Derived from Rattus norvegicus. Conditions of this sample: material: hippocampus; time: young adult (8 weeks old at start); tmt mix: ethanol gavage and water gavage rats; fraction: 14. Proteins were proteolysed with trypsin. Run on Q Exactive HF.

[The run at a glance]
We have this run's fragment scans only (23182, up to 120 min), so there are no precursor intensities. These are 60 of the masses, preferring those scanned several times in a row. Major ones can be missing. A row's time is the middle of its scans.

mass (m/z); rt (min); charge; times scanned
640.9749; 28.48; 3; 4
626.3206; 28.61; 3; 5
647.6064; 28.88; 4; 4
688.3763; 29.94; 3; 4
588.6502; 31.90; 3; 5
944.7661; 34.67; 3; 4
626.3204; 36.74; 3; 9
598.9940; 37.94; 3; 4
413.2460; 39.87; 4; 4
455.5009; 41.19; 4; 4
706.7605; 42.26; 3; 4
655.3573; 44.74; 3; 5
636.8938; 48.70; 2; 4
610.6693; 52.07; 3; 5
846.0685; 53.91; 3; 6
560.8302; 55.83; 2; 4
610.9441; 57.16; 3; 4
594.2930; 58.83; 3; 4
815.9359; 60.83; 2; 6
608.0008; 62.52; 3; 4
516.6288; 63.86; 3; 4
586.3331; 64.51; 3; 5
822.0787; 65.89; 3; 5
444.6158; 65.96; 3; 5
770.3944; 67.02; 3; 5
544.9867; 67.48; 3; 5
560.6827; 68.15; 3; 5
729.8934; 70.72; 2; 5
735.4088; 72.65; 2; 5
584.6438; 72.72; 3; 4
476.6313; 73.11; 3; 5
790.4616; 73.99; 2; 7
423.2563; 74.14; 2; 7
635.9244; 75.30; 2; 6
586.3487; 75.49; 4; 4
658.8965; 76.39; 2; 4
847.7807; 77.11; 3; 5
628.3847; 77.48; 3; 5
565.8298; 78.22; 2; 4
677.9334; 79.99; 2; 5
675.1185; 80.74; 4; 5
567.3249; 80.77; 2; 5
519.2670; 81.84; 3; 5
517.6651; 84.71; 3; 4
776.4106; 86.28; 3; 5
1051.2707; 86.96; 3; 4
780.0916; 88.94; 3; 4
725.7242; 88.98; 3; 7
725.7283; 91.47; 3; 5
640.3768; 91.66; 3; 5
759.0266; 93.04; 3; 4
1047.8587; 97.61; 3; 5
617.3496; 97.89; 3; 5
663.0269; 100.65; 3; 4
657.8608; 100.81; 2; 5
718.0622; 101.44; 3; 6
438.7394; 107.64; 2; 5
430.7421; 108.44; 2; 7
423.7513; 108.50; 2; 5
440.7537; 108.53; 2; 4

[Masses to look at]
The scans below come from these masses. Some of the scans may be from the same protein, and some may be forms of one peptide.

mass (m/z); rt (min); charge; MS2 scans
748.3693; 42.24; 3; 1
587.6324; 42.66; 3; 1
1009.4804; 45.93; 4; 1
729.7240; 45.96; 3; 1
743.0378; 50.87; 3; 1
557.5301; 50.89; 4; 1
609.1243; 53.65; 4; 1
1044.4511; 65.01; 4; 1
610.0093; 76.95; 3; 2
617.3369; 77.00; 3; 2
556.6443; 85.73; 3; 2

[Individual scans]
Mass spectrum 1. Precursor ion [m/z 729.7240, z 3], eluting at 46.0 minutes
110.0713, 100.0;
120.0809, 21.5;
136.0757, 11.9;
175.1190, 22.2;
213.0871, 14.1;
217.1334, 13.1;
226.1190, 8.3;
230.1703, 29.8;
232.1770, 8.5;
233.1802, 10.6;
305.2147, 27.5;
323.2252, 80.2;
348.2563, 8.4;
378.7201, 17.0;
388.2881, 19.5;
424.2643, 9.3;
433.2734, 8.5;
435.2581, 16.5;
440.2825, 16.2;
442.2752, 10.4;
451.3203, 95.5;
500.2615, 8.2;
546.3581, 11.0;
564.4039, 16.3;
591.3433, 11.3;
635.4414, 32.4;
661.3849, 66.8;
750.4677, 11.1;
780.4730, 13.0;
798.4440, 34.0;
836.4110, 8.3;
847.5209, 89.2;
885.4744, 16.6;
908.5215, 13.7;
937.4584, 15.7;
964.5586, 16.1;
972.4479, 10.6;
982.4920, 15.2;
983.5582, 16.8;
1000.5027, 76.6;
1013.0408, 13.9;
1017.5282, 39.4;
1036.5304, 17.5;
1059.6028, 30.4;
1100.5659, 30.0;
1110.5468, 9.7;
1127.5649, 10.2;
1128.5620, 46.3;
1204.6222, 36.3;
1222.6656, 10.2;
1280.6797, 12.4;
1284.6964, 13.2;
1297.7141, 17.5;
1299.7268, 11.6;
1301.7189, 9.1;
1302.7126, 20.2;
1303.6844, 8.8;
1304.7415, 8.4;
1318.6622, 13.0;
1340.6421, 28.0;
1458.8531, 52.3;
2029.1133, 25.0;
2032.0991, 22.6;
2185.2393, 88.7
Best candidate: (tmtpro)-GALDHSDQPDPDAIK(tmtpro), near certain, 99%
From: CUGBP Elav-like family member 2 (Celf2, Q792H5)
Identified fragments: 110.0713 -> H immonium; 451.3203 -> y(1); 847.5209 -> y(5); 1000.5027 -> b(7); 661.3849 -> b(4); 1128.5620 -> b(8); 798.4440 -> b(5); 635.4414 -> y(3); 1059.6028 -> y(7); 1100.5659 -> a(8); 1340.6421 -> b(10); 305.2147 -> tag ion; 885.4744 -> b(6); 564.4039 -> y(2); 982.4920 -> b(7)-H2O; 213.0871 -> internal-PD; 750.4677 -> y(4); 546.3581 -> b(3); 1110.5468 -> b(8)-H2O; 424.2643 -> y(5)++; 433.2734 -> b(2); 226.1190 -> internal-QP

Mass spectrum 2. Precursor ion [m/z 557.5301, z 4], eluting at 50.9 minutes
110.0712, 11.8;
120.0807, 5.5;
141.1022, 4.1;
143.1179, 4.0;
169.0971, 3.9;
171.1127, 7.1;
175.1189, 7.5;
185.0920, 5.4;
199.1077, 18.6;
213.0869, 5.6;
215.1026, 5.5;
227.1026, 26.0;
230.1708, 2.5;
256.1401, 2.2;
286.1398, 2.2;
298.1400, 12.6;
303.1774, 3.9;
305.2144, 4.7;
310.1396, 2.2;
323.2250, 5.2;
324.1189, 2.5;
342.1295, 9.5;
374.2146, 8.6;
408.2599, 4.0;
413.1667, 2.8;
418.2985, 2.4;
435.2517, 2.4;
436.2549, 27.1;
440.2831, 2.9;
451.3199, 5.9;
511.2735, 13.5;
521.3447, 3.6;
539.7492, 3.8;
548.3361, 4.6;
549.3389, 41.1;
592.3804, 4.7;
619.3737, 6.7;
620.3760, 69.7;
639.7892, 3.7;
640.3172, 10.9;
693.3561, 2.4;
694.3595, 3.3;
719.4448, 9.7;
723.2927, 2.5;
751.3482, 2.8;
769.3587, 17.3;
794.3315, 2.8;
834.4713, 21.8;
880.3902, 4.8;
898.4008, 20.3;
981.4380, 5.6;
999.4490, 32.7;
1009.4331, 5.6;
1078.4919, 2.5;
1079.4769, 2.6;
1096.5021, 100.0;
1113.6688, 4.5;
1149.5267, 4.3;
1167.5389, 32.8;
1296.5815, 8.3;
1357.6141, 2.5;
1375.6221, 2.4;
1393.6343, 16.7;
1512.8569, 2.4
Best candidate: (tmtpro)-MLAVDPEAPTEEEHAQR, near certain, 99%
From: Inositol-trisphosphate 3-kinase A (Itpka, P17105)
Identified fragments: 1096.5021 -> y(9); 620.3760 -> b(3); 549.3389 -> b(2); 1167.5389 -> y(10); 999.4490 -> y(8); 436.2549 -> b(1); 227.1026 -> internal-PE; 834.4713 -> b(5); 898.4008 -> y(7); 199.1077 -> internal-PT; 769.3587 -> y(6); 1393.6343 -> y(12); 511.2735 -> y(4); 298.1400 -> internal-PEA; 110.0712 -> H immonium; 640.3172 -> y(5); 719.4448 -> b(4); 342.1295 -> internal-DPE; 374.2146 -> y(3); 1296.5815 -> y(11); 175.1189 -> y(1); 171.1127 -> internal-AV; 213.0869 -> internal-DP; 981.4380 -> y(8)-H2O; 215.1026 -> internal-VD; 185.0920 -> internal-DP-CO; 880.3902 -> y(7)-H2O; 305.2144 -> tag ion; 592.3804 -> a(3); 1149.5267 -> y(10)-H2O; 141.1022 -> internal-AP-CO; 408.2599 -> a(1); 143.1179 -> internal-AV-CO; 303.1774 -> y(2); 169.0971 -> internal-AP; 539.7492 -> y(9)-H2O++; 639.7892 -> y(11)-H2O++; 521.3447 -> a(2); 751.3482 -> y(6)-H2O; 413.1667 -> internal-DPEA; 1079.4769 -> y(9)-NH3; 324.1189 -> internal-DPE-H2O; 1078.4919 -> y(9)-H2O; 723.2927 -> internal-PTEEEH; 1375.6221 -> y(12)-H2O; 256.1401 -> y(4)++; 286.1398 -> internal-AVD

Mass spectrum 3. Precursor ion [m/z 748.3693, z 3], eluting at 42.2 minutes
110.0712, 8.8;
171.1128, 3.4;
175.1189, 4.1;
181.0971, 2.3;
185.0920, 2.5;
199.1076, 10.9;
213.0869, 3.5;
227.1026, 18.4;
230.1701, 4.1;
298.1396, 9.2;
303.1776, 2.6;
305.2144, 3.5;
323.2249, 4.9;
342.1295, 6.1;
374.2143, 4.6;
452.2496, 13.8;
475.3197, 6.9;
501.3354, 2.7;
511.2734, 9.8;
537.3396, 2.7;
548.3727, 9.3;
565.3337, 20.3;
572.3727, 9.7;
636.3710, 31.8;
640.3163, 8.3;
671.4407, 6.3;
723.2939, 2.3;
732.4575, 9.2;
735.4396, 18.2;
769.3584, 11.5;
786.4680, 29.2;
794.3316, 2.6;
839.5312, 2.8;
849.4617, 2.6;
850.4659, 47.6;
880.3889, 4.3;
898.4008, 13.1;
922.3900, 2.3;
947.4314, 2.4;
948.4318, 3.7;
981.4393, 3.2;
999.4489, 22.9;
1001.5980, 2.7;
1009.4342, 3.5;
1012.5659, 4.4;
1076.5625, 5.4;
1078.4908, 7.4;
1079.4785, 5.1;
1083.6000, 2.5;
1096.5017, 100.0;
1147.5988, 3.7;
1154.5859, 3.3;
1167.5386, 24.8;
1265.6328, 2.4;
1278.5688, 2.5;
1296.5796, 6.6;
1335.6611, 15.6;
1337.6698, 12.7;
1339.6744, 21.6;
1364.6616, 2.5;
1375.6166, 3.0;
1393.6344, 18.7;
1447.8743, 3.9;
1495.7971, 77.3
Compared with scan 2, the neutral mass is about 15.99 Da heavier. Recurring here: that scan's y(5), y(6), y(7), y(8), y(9), y(10), y(11) and y(12). Moved by the same mass: scan 2's b(1) to 452.2496, b(2) to 565.3337, b(3) to 636.3710, b(4) to 735.4396, b(5) to 850.4659.
Best candidate: (tmtpro)-M(ox)LAVDPEAPTEEEHAQR, near certain, 99%
From: Inositol-trisphosphate 3-kinase A (Itpka, P17105)
Identified fragments: 1096.5017 -> y(9); 850.4659 -> b(5); 636.3710 -> b(3); 786.4680 -> b(5)-CH4SO; 1167.5386 -> y(10); 999.4489 -> y(8); 565.3337 -> b(2); 1393.6344 -> y(12); 227.1026 -> internal-PE; 735.4396 -> b(4); 452.2496 -> b(1); 898.4008 -> y(7); 769.3584 -> y(6); 199.1076 -> internal-PT; 511.2734 -> y(4); 572.3727 -> b(3)-CH4SO; 298.1396 -> internal-PEA; 110.0712 -> H immonium; 640.3163 -> y(5); 1078.4908 -> y(9)-H2O; 1296.5796 -> y(11); 671.4407 -> b(4)-CH4SO; 342.1295 -> internal-DPE; 1076.5625 -> b(7); 1079.4785 -> y(9)-NH3; 374.2143 -> y(3); 1012.5659 -> b(7)-CH4SO; 880.3889 -> y(7)-H2O; 175.1189 -> y(1); 1147.5988 -> b(8); 213.0869 -> internal-DP; 305.2144 -> tag ion; 171.1128 -> internal-AV; 981.4393 -> y(8)-H2O; 1375.6166 -> y(12)-H2O; 537.3396 -> a(2); 501.3354 -> b(2)-CH4SO; 303.1776 -> y(2); 185.0920 -> internal-DP-CO; 1083.6000 -> b(8)-CH4SO; 1278.5688 -> y(11)-H2O; 723.2939 -> internal-PTEEEH; 181.0971 -> internal-PT-H2O

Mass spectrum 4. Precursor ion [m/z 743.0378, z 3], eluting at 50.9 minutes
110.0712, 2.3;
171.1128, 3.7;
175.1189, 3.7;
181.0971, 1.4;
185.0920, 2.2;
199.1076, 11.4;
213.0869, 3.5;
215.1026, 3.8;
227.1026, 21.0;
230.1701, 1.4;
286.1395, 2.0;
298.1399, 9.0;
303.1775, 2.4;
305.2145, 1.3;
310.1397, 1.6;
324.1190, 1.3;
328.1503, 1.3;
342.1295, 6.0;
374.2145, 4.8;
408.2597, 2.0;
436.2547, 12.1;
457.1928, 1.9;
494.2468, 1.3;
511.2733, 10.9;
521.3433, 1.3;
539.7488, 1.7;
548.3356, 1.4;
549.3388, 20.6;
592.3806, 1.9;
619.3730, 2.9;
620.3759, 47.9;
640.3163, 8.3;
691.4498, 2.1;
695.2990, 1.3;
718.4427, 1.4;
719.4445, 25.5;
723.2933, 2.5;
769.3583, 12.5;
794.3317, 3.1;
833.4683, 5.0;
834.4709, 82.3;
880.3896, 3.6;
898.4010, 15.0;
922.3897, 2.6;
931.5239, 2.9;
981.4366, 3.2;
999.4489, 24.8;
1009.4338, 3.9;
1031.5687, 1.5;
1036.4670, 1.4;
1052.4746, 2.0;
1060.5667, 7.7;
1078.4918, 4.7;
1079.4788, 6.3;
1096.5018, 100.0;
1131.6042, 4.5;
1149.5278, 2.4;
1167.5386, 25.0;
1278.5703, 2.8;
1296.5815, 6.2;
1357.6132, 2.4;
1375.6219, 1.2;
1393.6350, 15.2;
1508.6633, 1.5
Same neutral mass as scan 2, in a different charge state and at about the same time. Shared peaks include scan 2's y(5), y(6), y(7), y(8), y(9), y(10), y(11) and y(12).
Best candidate: (tmtpro)-MLAVDPEAPTEEEHAQR, near certain, 99%
From: Inositol-trisphosphate 3-kinase A (Itpka, P17105)
Identified fragments: 1096.5018 -> y(9); 834.4709 -> b(5); 620.3759 -> b(3); 719.4445 -> b(4); 1167.5386 -> y(10); 999.4489 -> y(8); 227.1026 -> internal-PE; 549.3388 -> b(2); 1393.6350 -> y(12); 898.4010 -> y(7); 769.3583 -> y(6); 436.2547 -> b(1); 199.1076 -> internal-PT; 511.2733 -> y(4); 298.1399 -> internal-PEA; 640.3163 -> y(5); 1060.5667 -> b(7); 1079.4788 -> y(9)-NH3; 1296.5815 -> y(11); 342.1295 -> internal-DPE; 374.2145 -> y(3); 1078.4918 -> y(9)-H2O; 1131.6042 -> b(8); 215.1026 -> internal-VD; 171.1128 -> internal-AV; 175.1189 -> y(1); 880.3896 -> y(7)-H2O; 213.0869 -> internal-DP; 981.4366 -> y(8)-H2O; 931.5239 -> b(6); 1278.5703 -> y(11)-H2O; 723.2933 -> internal-PTEEEH; 1149.5278 -> y(10)-H2O; 303.1775 -> y(2); 110.0712 -> H immonium; 185.0920 -> internal-DP-CO; 691.4498 -> a(4); 408.2597 -> a(1); 286.1395 -> internal-AVD; 457.1928 -> internal-PTEE; 592.3806 -> a(3); 539.7488 -> y(9)-H2O++; 310.1397 -> internal-PTE-H2O; 1508.6633 -> y(13); 181.0971 -> internal-PT-H2O; 521.3433 -> a(2); 324.1190 -> internal-DPE-H2O; 305.2145 -> tag ion; 494.2468 -> y(4)-NH3; 328.1503 -> internal-PTE; 1375.6219 -> y(12)-H2O

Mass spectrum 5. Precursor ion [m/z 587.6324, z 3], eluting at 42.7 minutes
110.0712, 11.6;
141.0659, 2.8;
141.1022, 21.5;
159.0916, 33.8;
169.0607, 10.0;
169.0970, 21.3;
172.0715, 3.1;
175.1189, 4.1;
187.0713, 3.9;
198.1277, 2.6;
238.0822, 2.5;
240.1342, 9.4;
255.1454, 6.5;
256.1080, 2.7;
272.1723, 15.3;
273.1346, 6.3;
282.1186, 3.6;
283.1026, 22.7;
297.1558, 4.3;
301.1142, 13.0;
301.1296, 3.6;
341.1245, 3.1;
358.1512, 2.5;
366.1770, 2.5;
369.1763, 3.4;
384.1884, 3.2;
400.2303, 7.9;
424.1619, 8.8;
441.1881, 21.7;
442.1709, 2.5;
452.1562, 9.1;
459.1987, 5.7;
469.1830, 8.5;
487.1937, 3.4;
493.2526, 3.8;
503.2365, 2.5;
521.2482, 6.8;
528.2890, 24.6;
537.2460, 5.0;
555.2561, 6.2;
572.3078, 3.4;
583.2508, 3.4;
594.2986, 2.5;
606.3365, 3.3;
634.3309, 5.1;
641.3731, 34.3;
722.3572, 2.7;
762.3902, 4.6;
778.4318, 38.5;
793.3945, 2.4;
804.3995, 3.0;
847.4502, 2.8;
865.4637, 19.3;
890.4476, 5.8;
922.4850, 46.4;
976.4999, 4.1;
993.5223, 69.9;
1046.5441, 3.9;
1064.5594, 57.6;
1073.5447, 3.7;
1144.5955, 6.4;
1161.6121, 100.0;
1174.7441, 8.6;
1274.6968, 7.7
Best candidate: EGNWLPAAGSHLQQPR, near certain, 99%
From: Inositol-trisphosphate 3-kinase A (Itpka, P17105)
Identified fragments: 1161.6121 -> y(11); 993.5223 -> y(9); 1064.5594 -> y(10); 922.4850 -> y(8); 778.4318 -> y(6); 641.3731 -> y(5); 159.0916 -> W immonium; 528.2890 -> y(4); 283.1026 -> b(3)-H2O; 141.1022 -> internal-PA-CO; 169.0970 -> internal-PA; 865.4637 -> y(7); 272.1723 -> y(2); 301.1142 -> b(3); 110.0712 -> H immonium; 169.0607 -> b(2)-H2O; 240.1342 -> internal-PAA; 469.1830 -> b(4)-H2O; 400.2303 -> y(3); 1274.6968 -> y(12); 521.2482 -> internal-PAAGSH; 255.1454 -> y(2)-NH3; 1144.5955 -> y(11)-NH3; 273.1346 -> internal-NW-CO; 459.1987 -> a(4); 297.1558 -> internal-PAAG; 175.1189 -> y(1); 976.4999 -> y(9)-NH3; 1046.5441 -> y(10)-H2O; 187.0713 -> b(2); 301.1296 -> internal-NW; 282.1186 -> internal-GSH; 583.2508 -> b(5)-NH3; 572.3078 -> y(11)-H2O++; 487.1937 -> b(4); 384.1884 -> internal-PAAGS; 172.0715 -> internal-GN; 847.4502 -> y(7)-H2O; 358.1512 -> internal-GNW

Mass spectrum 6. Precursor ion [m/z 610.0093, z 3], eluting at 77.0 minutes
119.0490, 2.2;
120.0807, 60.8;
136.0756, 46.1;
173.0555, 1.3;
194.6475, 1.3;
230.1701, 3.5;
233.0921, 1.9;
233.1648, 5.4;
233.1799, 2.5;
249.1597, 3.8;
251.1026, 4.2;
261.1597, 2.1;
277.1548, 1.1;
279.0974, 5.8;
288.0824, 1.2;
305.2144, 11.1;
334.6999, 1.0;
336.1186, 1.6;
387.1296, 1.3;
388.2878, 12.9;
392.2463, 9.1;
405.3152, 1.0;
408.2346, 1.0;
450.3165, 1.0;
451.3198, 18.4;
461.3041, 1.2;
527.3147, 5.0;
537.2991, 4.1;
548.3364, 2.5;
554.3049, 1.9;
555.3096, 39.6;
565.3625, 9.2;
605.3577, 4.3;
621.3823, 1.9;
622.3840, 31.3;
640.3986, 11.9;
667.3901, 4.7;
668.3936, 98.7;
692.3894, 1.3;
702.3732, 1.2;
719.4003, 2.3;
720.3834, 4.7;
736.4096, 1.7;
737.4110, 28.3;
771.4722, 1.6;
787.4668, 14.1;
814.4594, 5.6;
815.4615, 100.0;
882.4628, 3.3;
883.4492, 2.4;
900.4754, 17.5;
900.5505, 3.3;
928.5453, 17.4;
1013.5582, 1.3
Best candidate: (tmtpro)-SYIFIYDGNK(tmtpro), near certain, 99%
From: Leukocyte surface antigen CD47 (Cd47, P97829)
Identified fragments: 815.4615 -> b(4); 668.3936 -> b(3); 120.0807 -> F immonium; 136.0756 -> Y immonium; 555.3096 -> b(2); 622.3840 -> y(3); 737.4110 -> y(4); 451.3198 -> y(1); 900.4754 -> y(5); 928.5453 -> b(5); 787.4668 -> a(4); 640.3986 -> a(3); 305.2144 -> tag ion; 565.3625 -> y(2); 392.2463 -> b(1); 279.0974 -> internal-YD; 233.1648 -> internal-IF-CO; 527.3147 -> a(2); 720.3834 -> y(4)-NH3; 605.3577 -> y(3)-NH3; 251.1026 -> internal-YD-CO; 537.2991 -> b(2)-H2O; 249.1597 -> internal-YI-CO; 882.4628 -> y(5)-H2O; 900.5505 -> a(5); 548.3364 -> y(2)-NH3; 883.4492 -> y(5)-NH3; 719.4003 -> y(4)-H2O; 261.1597 -> internal-IF; 336.1186 -> internal-YDG; 1013.5582 -> y(6); 173.0555 -> internal-DG; 277.1548 -> internal-YI

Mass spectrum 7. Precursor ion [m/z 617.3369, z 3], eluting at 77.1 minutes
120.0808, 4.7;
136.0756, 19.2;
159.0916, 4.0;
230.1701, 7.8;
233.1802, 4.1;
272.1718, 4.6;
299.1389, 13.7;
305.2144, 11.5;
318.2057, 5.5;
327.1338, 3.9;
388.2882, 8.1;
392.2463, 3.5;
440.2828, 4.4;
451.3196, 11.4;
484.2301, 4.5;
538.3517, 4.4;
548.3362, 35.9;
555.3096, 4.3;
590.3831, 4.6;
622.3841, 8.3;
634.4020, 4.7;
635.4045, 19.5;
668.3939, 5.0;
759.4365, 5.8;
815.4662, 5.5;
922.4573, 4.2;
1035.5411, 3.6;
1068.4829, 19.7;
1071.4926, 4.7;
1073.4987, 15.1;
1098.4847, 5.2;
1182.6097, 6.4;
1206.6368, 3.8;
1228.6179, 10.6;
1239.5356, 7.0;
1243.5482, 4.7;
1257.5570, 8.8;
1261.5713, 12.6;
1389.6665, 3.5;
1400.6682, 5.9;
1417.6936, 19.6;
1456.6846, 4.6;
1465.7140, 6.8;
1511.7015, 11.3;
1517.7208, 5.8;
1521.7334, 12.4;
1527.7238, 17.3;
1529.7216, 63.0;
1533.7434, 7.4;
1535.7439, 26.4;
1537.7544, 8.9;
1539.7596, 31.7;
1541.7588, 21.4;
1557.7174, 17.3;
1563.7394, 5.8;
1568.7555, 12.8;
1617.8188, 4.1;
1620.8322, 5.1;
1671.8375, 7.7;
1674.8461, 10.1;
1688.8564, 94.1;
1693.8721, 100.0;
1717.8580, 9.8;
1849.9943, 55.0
Best candidate: (tmtpro)-SYIFIYDGNK(tmtpro), carrying a sodium ion in place of a proton (+21.982 Da) at an undetermined site, toss-up, 40% or something else, toss-up, 60%
From: Leukocyte surface antigen CD47 (Cd47, P97829), if the peptide is right
Identified fragments: 1849.9943 -> precursor; 548.3362 -> y(2)-NH3; 136.0756 -> Y immonium; 305.2144 -> tag ion; 451.3196 -> y(1); 1228.6179 -> b(7); 622.3841 -> y(3); 1182.6097 -> y(7); 815.4662 -> b(4); 668.3939 -> b(3); 120.0808 -> F immonium; 555.3096 -> b(2); 922.4573 -> y(5); 1035.5411 -> y(6); 392.2463 -> b(1)

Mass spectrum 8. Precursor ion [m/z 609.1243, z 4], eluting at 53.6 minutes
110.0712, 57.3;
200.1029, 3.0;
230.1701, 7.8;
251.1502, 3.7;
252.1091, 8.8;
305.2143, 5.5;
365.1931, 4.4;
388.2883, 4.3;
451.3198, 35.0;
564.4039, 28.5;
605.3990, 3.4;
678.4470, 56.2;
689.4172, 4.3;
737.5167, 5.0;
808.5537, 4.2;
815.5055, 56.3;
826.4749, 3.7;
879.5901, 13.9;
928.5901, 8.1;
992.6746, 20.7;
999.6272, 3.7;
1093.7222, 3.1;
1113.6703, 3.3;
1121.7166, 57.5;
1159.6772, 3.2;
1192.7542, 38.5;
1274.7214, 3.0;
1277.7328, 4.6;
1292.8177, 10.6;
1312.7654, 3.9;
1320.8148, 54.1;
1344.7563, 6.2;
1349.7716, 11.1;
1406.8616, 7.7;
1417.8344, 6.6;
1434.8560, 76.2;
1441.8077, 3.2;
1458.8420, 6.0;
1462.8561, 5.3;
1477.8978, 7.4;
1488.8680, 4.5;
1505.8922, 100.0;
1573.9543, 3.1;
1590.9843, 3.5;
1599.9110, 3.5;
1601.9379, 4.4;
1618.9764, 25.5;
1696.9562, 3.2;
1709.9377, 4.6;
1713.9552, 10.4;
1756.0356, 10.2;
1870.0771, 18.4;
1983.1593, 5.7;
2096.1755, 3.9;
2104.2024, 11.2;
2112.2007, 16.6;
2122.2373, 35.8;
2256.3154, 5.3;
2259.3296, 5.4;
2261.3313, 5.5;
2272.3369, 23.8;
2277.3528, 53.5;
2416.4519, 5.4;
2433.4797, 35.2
Best candidate: (tmtpro)-K(tmtpro)AALEAQNALHNIK(tmtpro), near certain, 99%
From: CUGBP Elav-like family member 2 (Celf2, Q792H5)
Identified fragments: 1505.8922 -> b(9); 1434.8560 -> b(8); 1121.7166 -> b(5); 110.0712 -> H immonium; 815.5055 -> y(4); 678.4470 -> y(3); 1320.8148 -> b(7); 1192.7542 -> b(6); 2433.4797 -> precursor; 451.3198 -> y(1); 564.4039 -> y(2); 1618.9764 -> b(10); 992.6746 -> b(4); 1870.0771 -> b(12); 879.5901 -> b(3); 1292.8177 -> a(7); 1756.0356 -> b(11); 252.1091 -> internal-HN; 928.5901 -> y(5); 1406.8616 -> a(8); 1477.8978 -> a(9); 1417.8344 -> b(8)-NH3; 1983.1593 -> b(13); 305.2143 -> tag ion; 737.5167 -> b(1); 1488.8680 -> b(9)-NH3; 1601.9379 -> b(10)-NH3; 365.1931 -> internal-LHN; 808.5537 -> b(2); 1312.7654 -> y(9); 999.6272 -> y(6); 251.1502 -> internal-LH; 1590.9843 -> a(10); 1113.6703 -> y(7); 1441.8077 -> y(10); 1696.9562 -> y(13); 1093.7222 -> a(5); 200.1029 -> internal-AQ

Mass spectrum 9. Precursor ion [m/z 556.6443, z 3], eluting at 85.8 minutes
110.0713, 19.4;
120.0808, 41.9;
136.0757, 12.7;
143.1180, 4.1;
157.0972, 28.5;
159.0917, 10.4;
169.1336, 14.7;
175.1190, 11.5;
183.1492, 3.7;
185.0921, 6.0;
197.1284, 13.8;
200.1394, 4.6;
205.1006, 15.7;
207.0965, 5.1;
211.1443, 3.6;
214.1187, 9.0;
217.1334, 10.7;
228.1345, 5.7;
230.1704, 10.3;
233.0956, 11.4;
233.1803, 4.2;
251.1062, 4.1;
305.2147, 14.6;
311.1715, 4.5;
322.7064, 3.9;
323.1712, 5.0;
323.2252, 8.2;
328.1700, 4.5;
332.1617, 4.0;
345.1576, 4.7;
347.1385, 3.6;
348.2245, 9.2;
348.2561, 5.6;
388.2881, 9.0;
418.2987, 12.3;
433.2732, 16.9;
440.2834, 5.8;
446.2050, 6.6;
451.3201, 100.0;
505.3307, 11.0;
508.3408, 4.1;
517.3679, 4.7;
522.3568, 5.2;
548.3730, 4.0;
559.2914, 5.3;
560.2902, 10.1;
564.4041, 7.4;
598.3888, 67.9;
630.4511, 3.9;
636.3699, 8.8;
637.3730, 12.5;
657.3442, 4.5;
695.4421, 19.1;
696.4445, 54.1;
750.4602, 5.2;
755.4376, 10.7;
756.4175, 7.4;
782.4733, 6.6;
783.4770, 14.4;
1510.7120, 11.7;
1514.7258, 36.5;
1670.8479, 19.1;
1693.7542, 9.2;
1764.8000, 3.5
Best candidate: TMVNLPVMSPFK(tmtpro), near certain, 99%
From: Inositol-trisphosphate 3-kinase A (Itpka, P17105)
Identified fragments: 451.3201 -> y(1); 598.3888 -> y(2); 120.0808 -> F immonium; 695.4421 -> y(3); 205.1006 -> a(2); 305.2147 -> tag ion; 233.0956 -> b(2); 348.2245 -> y(3)++; 782.4733 -> y(4); 446.2050 -> b(4); 559.2914 -> b(5); 345.1576 -> internal-MVN; 328.1700 -> internal-PVM; 332.1617 -> b(3)

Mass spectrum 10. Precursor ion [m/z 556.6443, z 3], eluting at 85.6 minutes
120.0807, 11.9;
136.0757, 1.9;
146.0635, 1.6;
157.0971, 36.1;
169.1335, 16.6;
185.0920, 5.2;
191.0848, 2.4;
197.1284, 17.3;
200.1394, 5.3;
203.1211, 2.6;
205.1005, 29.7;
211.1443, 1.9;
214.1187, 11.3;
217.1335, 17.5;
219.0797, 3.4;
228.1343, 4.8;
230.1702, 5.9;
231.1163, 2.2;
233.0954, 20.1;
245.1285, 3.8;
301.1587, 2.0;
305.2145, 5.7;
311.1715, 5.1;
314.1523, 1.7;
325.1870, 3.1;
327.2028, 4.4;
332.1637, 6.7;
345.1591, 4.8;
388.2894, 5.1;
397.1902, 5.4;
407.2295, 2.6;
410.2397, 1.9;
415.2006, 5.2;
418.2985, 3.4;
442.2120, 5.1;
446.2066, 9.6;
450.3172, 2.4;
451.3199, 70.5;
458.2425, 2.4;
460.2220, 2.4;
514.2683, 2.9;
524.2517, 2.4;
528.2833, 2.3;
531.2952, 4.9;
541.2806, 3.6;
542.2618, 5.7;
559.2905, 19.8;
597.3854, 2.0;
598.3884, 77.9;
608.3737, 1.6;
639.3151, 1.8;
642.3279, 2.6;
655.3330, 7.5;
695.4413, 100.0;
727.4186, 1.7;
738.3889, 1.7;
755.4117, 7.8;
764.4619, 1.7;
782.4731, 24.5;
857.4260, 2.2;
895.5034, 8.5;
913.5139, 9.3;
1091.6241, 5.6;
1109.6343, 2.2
The same precursor as scan 9 and at about the same time. Recurring here: that scan's b(2), b(3), b(4), b(5), y(1), y(2), y(3) and y(4).
Best candidate: TMVNLPVMSPFK(tmtpro), near certain, 99%
From: Inositol-trisphosphate 3-kinase A (Itpka, P17105)
Identified fragments: 695.4413 -> y(3); 598.3884 -> y(2); 451.3199 -> y(1); 157.0971 -> internal-SP-CO; 205.1005 -> a(2); 782.4731 -> y(4); 233.0954 -> b(2); 559.2905 -> b(5); 217.1335 -> internal-PF-CO; 197.1284 -> internal-PV; 169.1335 -> internal-PV-CO; 120.0807 -> F immonium; 214.1187 -> internal-VN; 446.2066 -> b(4); 913.5139 -> y(5); 895.5034 -> y(5)-H2O; 755.4117 -> b(7); 332.1637 -> b(3); 542.2618 -> b(5)-NH3; 305.2145 -> tag ion; 1091.6241 -> y(7)-H2O; 200.1394 -> internal-NL-CO; 415.2006 -> internal-PVMS; 185.0920 -> internal-SP; 531.2952 -> a(5); 228.1343 -> internal-NL; 345.1591 -> internal-MVN; 327.2028 -> internal-VNL; 245.1285 -> internal-PF; 541.2806 -> b(5)-H2O; 219.0797 -> internal-MS; 325.1870 -> internal-NLP; 203.1211 -> internal-MV-CO; 191.0848 -> internal-MS-CO; 458.2425 -> internal-MVNL; 1109.6343 -> y(7); 231.1163 -> internal-MV; 211.1443 -> internal-LP; 639.3151 -> b(6)-NH3; 727.4186 -> a(7); 764.4619 -> y(4)-H2O; 738.3889 -> b(7)-NH3; 314.1523 -> b(3)-H2O

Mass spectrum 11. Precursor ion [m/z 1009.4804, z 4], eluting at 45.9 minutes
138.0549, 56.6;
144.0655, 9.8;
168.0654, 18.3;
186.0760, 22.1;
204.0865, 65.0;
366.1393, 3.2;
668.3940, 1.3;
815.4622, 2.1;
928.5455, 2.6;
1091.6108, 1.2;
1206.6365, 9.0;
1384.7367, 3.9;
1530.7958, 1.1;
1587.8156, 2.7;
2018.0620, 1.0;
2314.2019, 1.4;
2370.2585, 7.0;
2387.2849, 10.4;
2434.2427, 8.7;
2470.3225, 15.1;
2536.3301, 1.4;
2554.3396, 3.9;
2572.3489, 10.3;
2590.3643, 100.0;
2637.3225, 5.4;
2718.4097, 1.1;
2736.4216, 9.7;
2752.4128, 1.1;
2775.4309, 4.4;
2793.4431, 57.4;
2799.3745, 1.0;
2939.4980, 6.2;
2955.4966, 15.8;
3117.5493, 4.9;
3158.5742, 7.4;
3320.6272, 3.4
Best candidate: (tmtpro)-SYIFIYDGNK(tmtpro)N(HexNAc5Hex3Fuc1)STTR, very likely, 90%
From: Leukocyte surface antigen CD47 (Cd47, P97829)
Identified fragments: 2590.3643 -> Y1; 204.0865 -> ox HexNAc; 2793.4431 -> Y2; 138.0549 -> ox HexNAc fragment; 186.0760 -> ox HexNAc-H2O; 168.0654 -> ox HexNAc-2H2O; 2955.4966 -> Y3; 2387.2849 -> Y0; 144.0655 -> ox HexNAc fragment; 2736.4216 -> Y1+Fuc; 1206.6365 -> b(7); 2939.4980 -> Y2+Fuc; 3117.5493 -> Y4; 366.1393 -> ox HexHexNAc; 928.5455 -> b(5); 815.4622 -> b(4); 668.3940 -> b(3); 1091.6108 -> b(6)

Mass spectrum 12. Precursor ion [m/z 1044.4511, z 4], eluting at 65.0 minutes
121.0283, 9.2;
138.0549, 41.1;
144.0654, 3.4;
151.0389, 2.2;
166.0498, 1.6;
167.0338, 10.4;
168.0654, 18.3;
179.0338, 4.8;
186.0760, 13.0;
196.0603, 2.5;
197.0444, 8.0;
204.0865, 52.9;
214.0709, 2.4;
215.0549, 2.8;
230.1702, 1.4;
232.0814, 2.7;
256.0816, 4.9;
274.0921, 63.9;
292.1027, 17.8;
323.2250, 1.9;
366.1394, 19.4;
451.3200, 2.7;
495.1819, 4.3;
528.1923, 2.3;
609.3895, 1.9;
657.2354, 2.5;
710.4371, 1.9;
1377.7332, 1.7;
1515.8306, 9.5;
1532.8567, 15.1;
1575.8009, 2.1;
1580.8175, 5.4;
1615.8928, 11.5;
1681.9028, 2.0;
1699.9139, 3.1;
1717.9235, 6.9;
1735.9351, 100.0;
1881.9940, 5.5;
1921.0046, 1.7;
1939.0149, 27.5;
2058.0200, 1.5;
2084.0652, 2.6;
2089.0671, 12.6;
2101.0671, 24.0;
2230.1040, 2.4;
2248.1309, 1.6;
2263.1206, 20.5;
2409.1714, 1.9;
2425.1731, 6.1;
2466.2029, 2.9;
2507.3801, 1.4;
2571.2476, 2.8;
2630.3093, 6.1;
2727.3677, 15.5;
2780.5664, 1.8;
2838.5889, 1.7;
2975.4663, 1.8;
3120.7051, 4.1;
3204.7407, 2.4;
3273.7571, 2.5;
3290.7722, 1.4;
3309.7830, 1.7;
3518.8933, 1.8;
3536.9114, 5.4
Best candidate: (tmtpro)-EQN(HexNAc4Hex5Fuc1NeuAc3)FTSAK(tmtpro), very likely, 90%
From: Leukocyte surface antigen CD47 (Cd47, P97829)
Identified fragments: 1735.9351 -> Y1; 274.0921 -> ox NeuAc-H2O; 204.0865 -> ox HexNAc; 138.0549 -> ox HexNAc fragment; 1939.0149 -> Y2; 2101.0671 -> Y3; 2263.1206 -> Y4; 366.1394 -> ox HexHexNAc; 168.0654 -> ox HexNAc-2H2O; 292.1027 -> ox NeuAc; 1532.8567 -> Y0; 186.0760 -> ox HexNAc-H2O; 2425.1731 -> Y5; 1881.9940 -> Y1+Fuc; 144.0654 -> ox HexNAc fragment; 451.3200 -> y(1); 657.2354 -> ox HexHexNAcNeuAc; 528.1923 -> ox Hex2HexNAc; 609.3895 -> y(3); 710.4371 -> y(4)

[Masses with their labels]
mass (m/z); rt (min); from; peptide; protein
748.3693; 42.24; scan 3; (tmtpro)-M(ox)LAVDPEAPTEEEHAQR; Itpka
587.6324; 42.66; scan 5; EGNWLPAAGSHLQQPR; Itpka
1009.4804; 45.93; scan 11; (tmtpro)-SYIFIYDGNK(tmtpro)N(HexNAc5Hex3Fuc1)STTR; Cd47
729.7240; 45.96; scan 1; (tmtpro)-GALDHSDQPDPDAIK(tmtpro); Celf2
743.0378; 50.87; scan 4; (tmtpro)-MLAVDPEAPTEEEHAQR; Itpka
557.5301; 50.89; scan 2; (tmtpro)-MLAVDPEAPTEEEHAQR; Itpka
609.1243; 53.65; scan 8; (tmtpro)-K(tmtpro)AALEAQNALHNIK(tmtpro); Celf2
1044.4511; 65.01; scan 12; (tmtpro)-EQN(HexNAc4Hex5Fuc1NeuAc3)FTSAK(tmtpro); Cd47
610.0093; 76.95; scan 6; (tmtpro)-SYIFIYDGNK(tmtpro); Cd47
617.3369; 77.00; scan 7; (tmtpro)-SYIFIYDGNK(tmtpro) and a sodium ion in place of a proton (+21.982 Da), position not fixed by the fragments (only a guess); Cd47, if the peptide is right
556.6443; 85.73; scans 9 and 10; TMVNLPVMSPFK(tmtpro); Itpka

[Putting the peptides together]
- Scans 1 and 8: 2 peptides of CUGBP Elav-like family member 2 (Celf2, Q792H5). These scans cover residues 27-41 and 94-107 of its 508 residues.
- Scans 2, 3, 4, 5, 9 and 10: 3 peptides of Inositol-trisphosphate 3-kinase A (Itpka, P17105). These scans cover residues 101-116, 170-181 and 290-306 of its 459 residues.
- Scans 6, 11 and 12: 3 peptides of Leukocyte surface antigen CD47 (Cd47, P97829). These scans cover residues 63-85 of its 303 residues. Scan 7 may belong here too.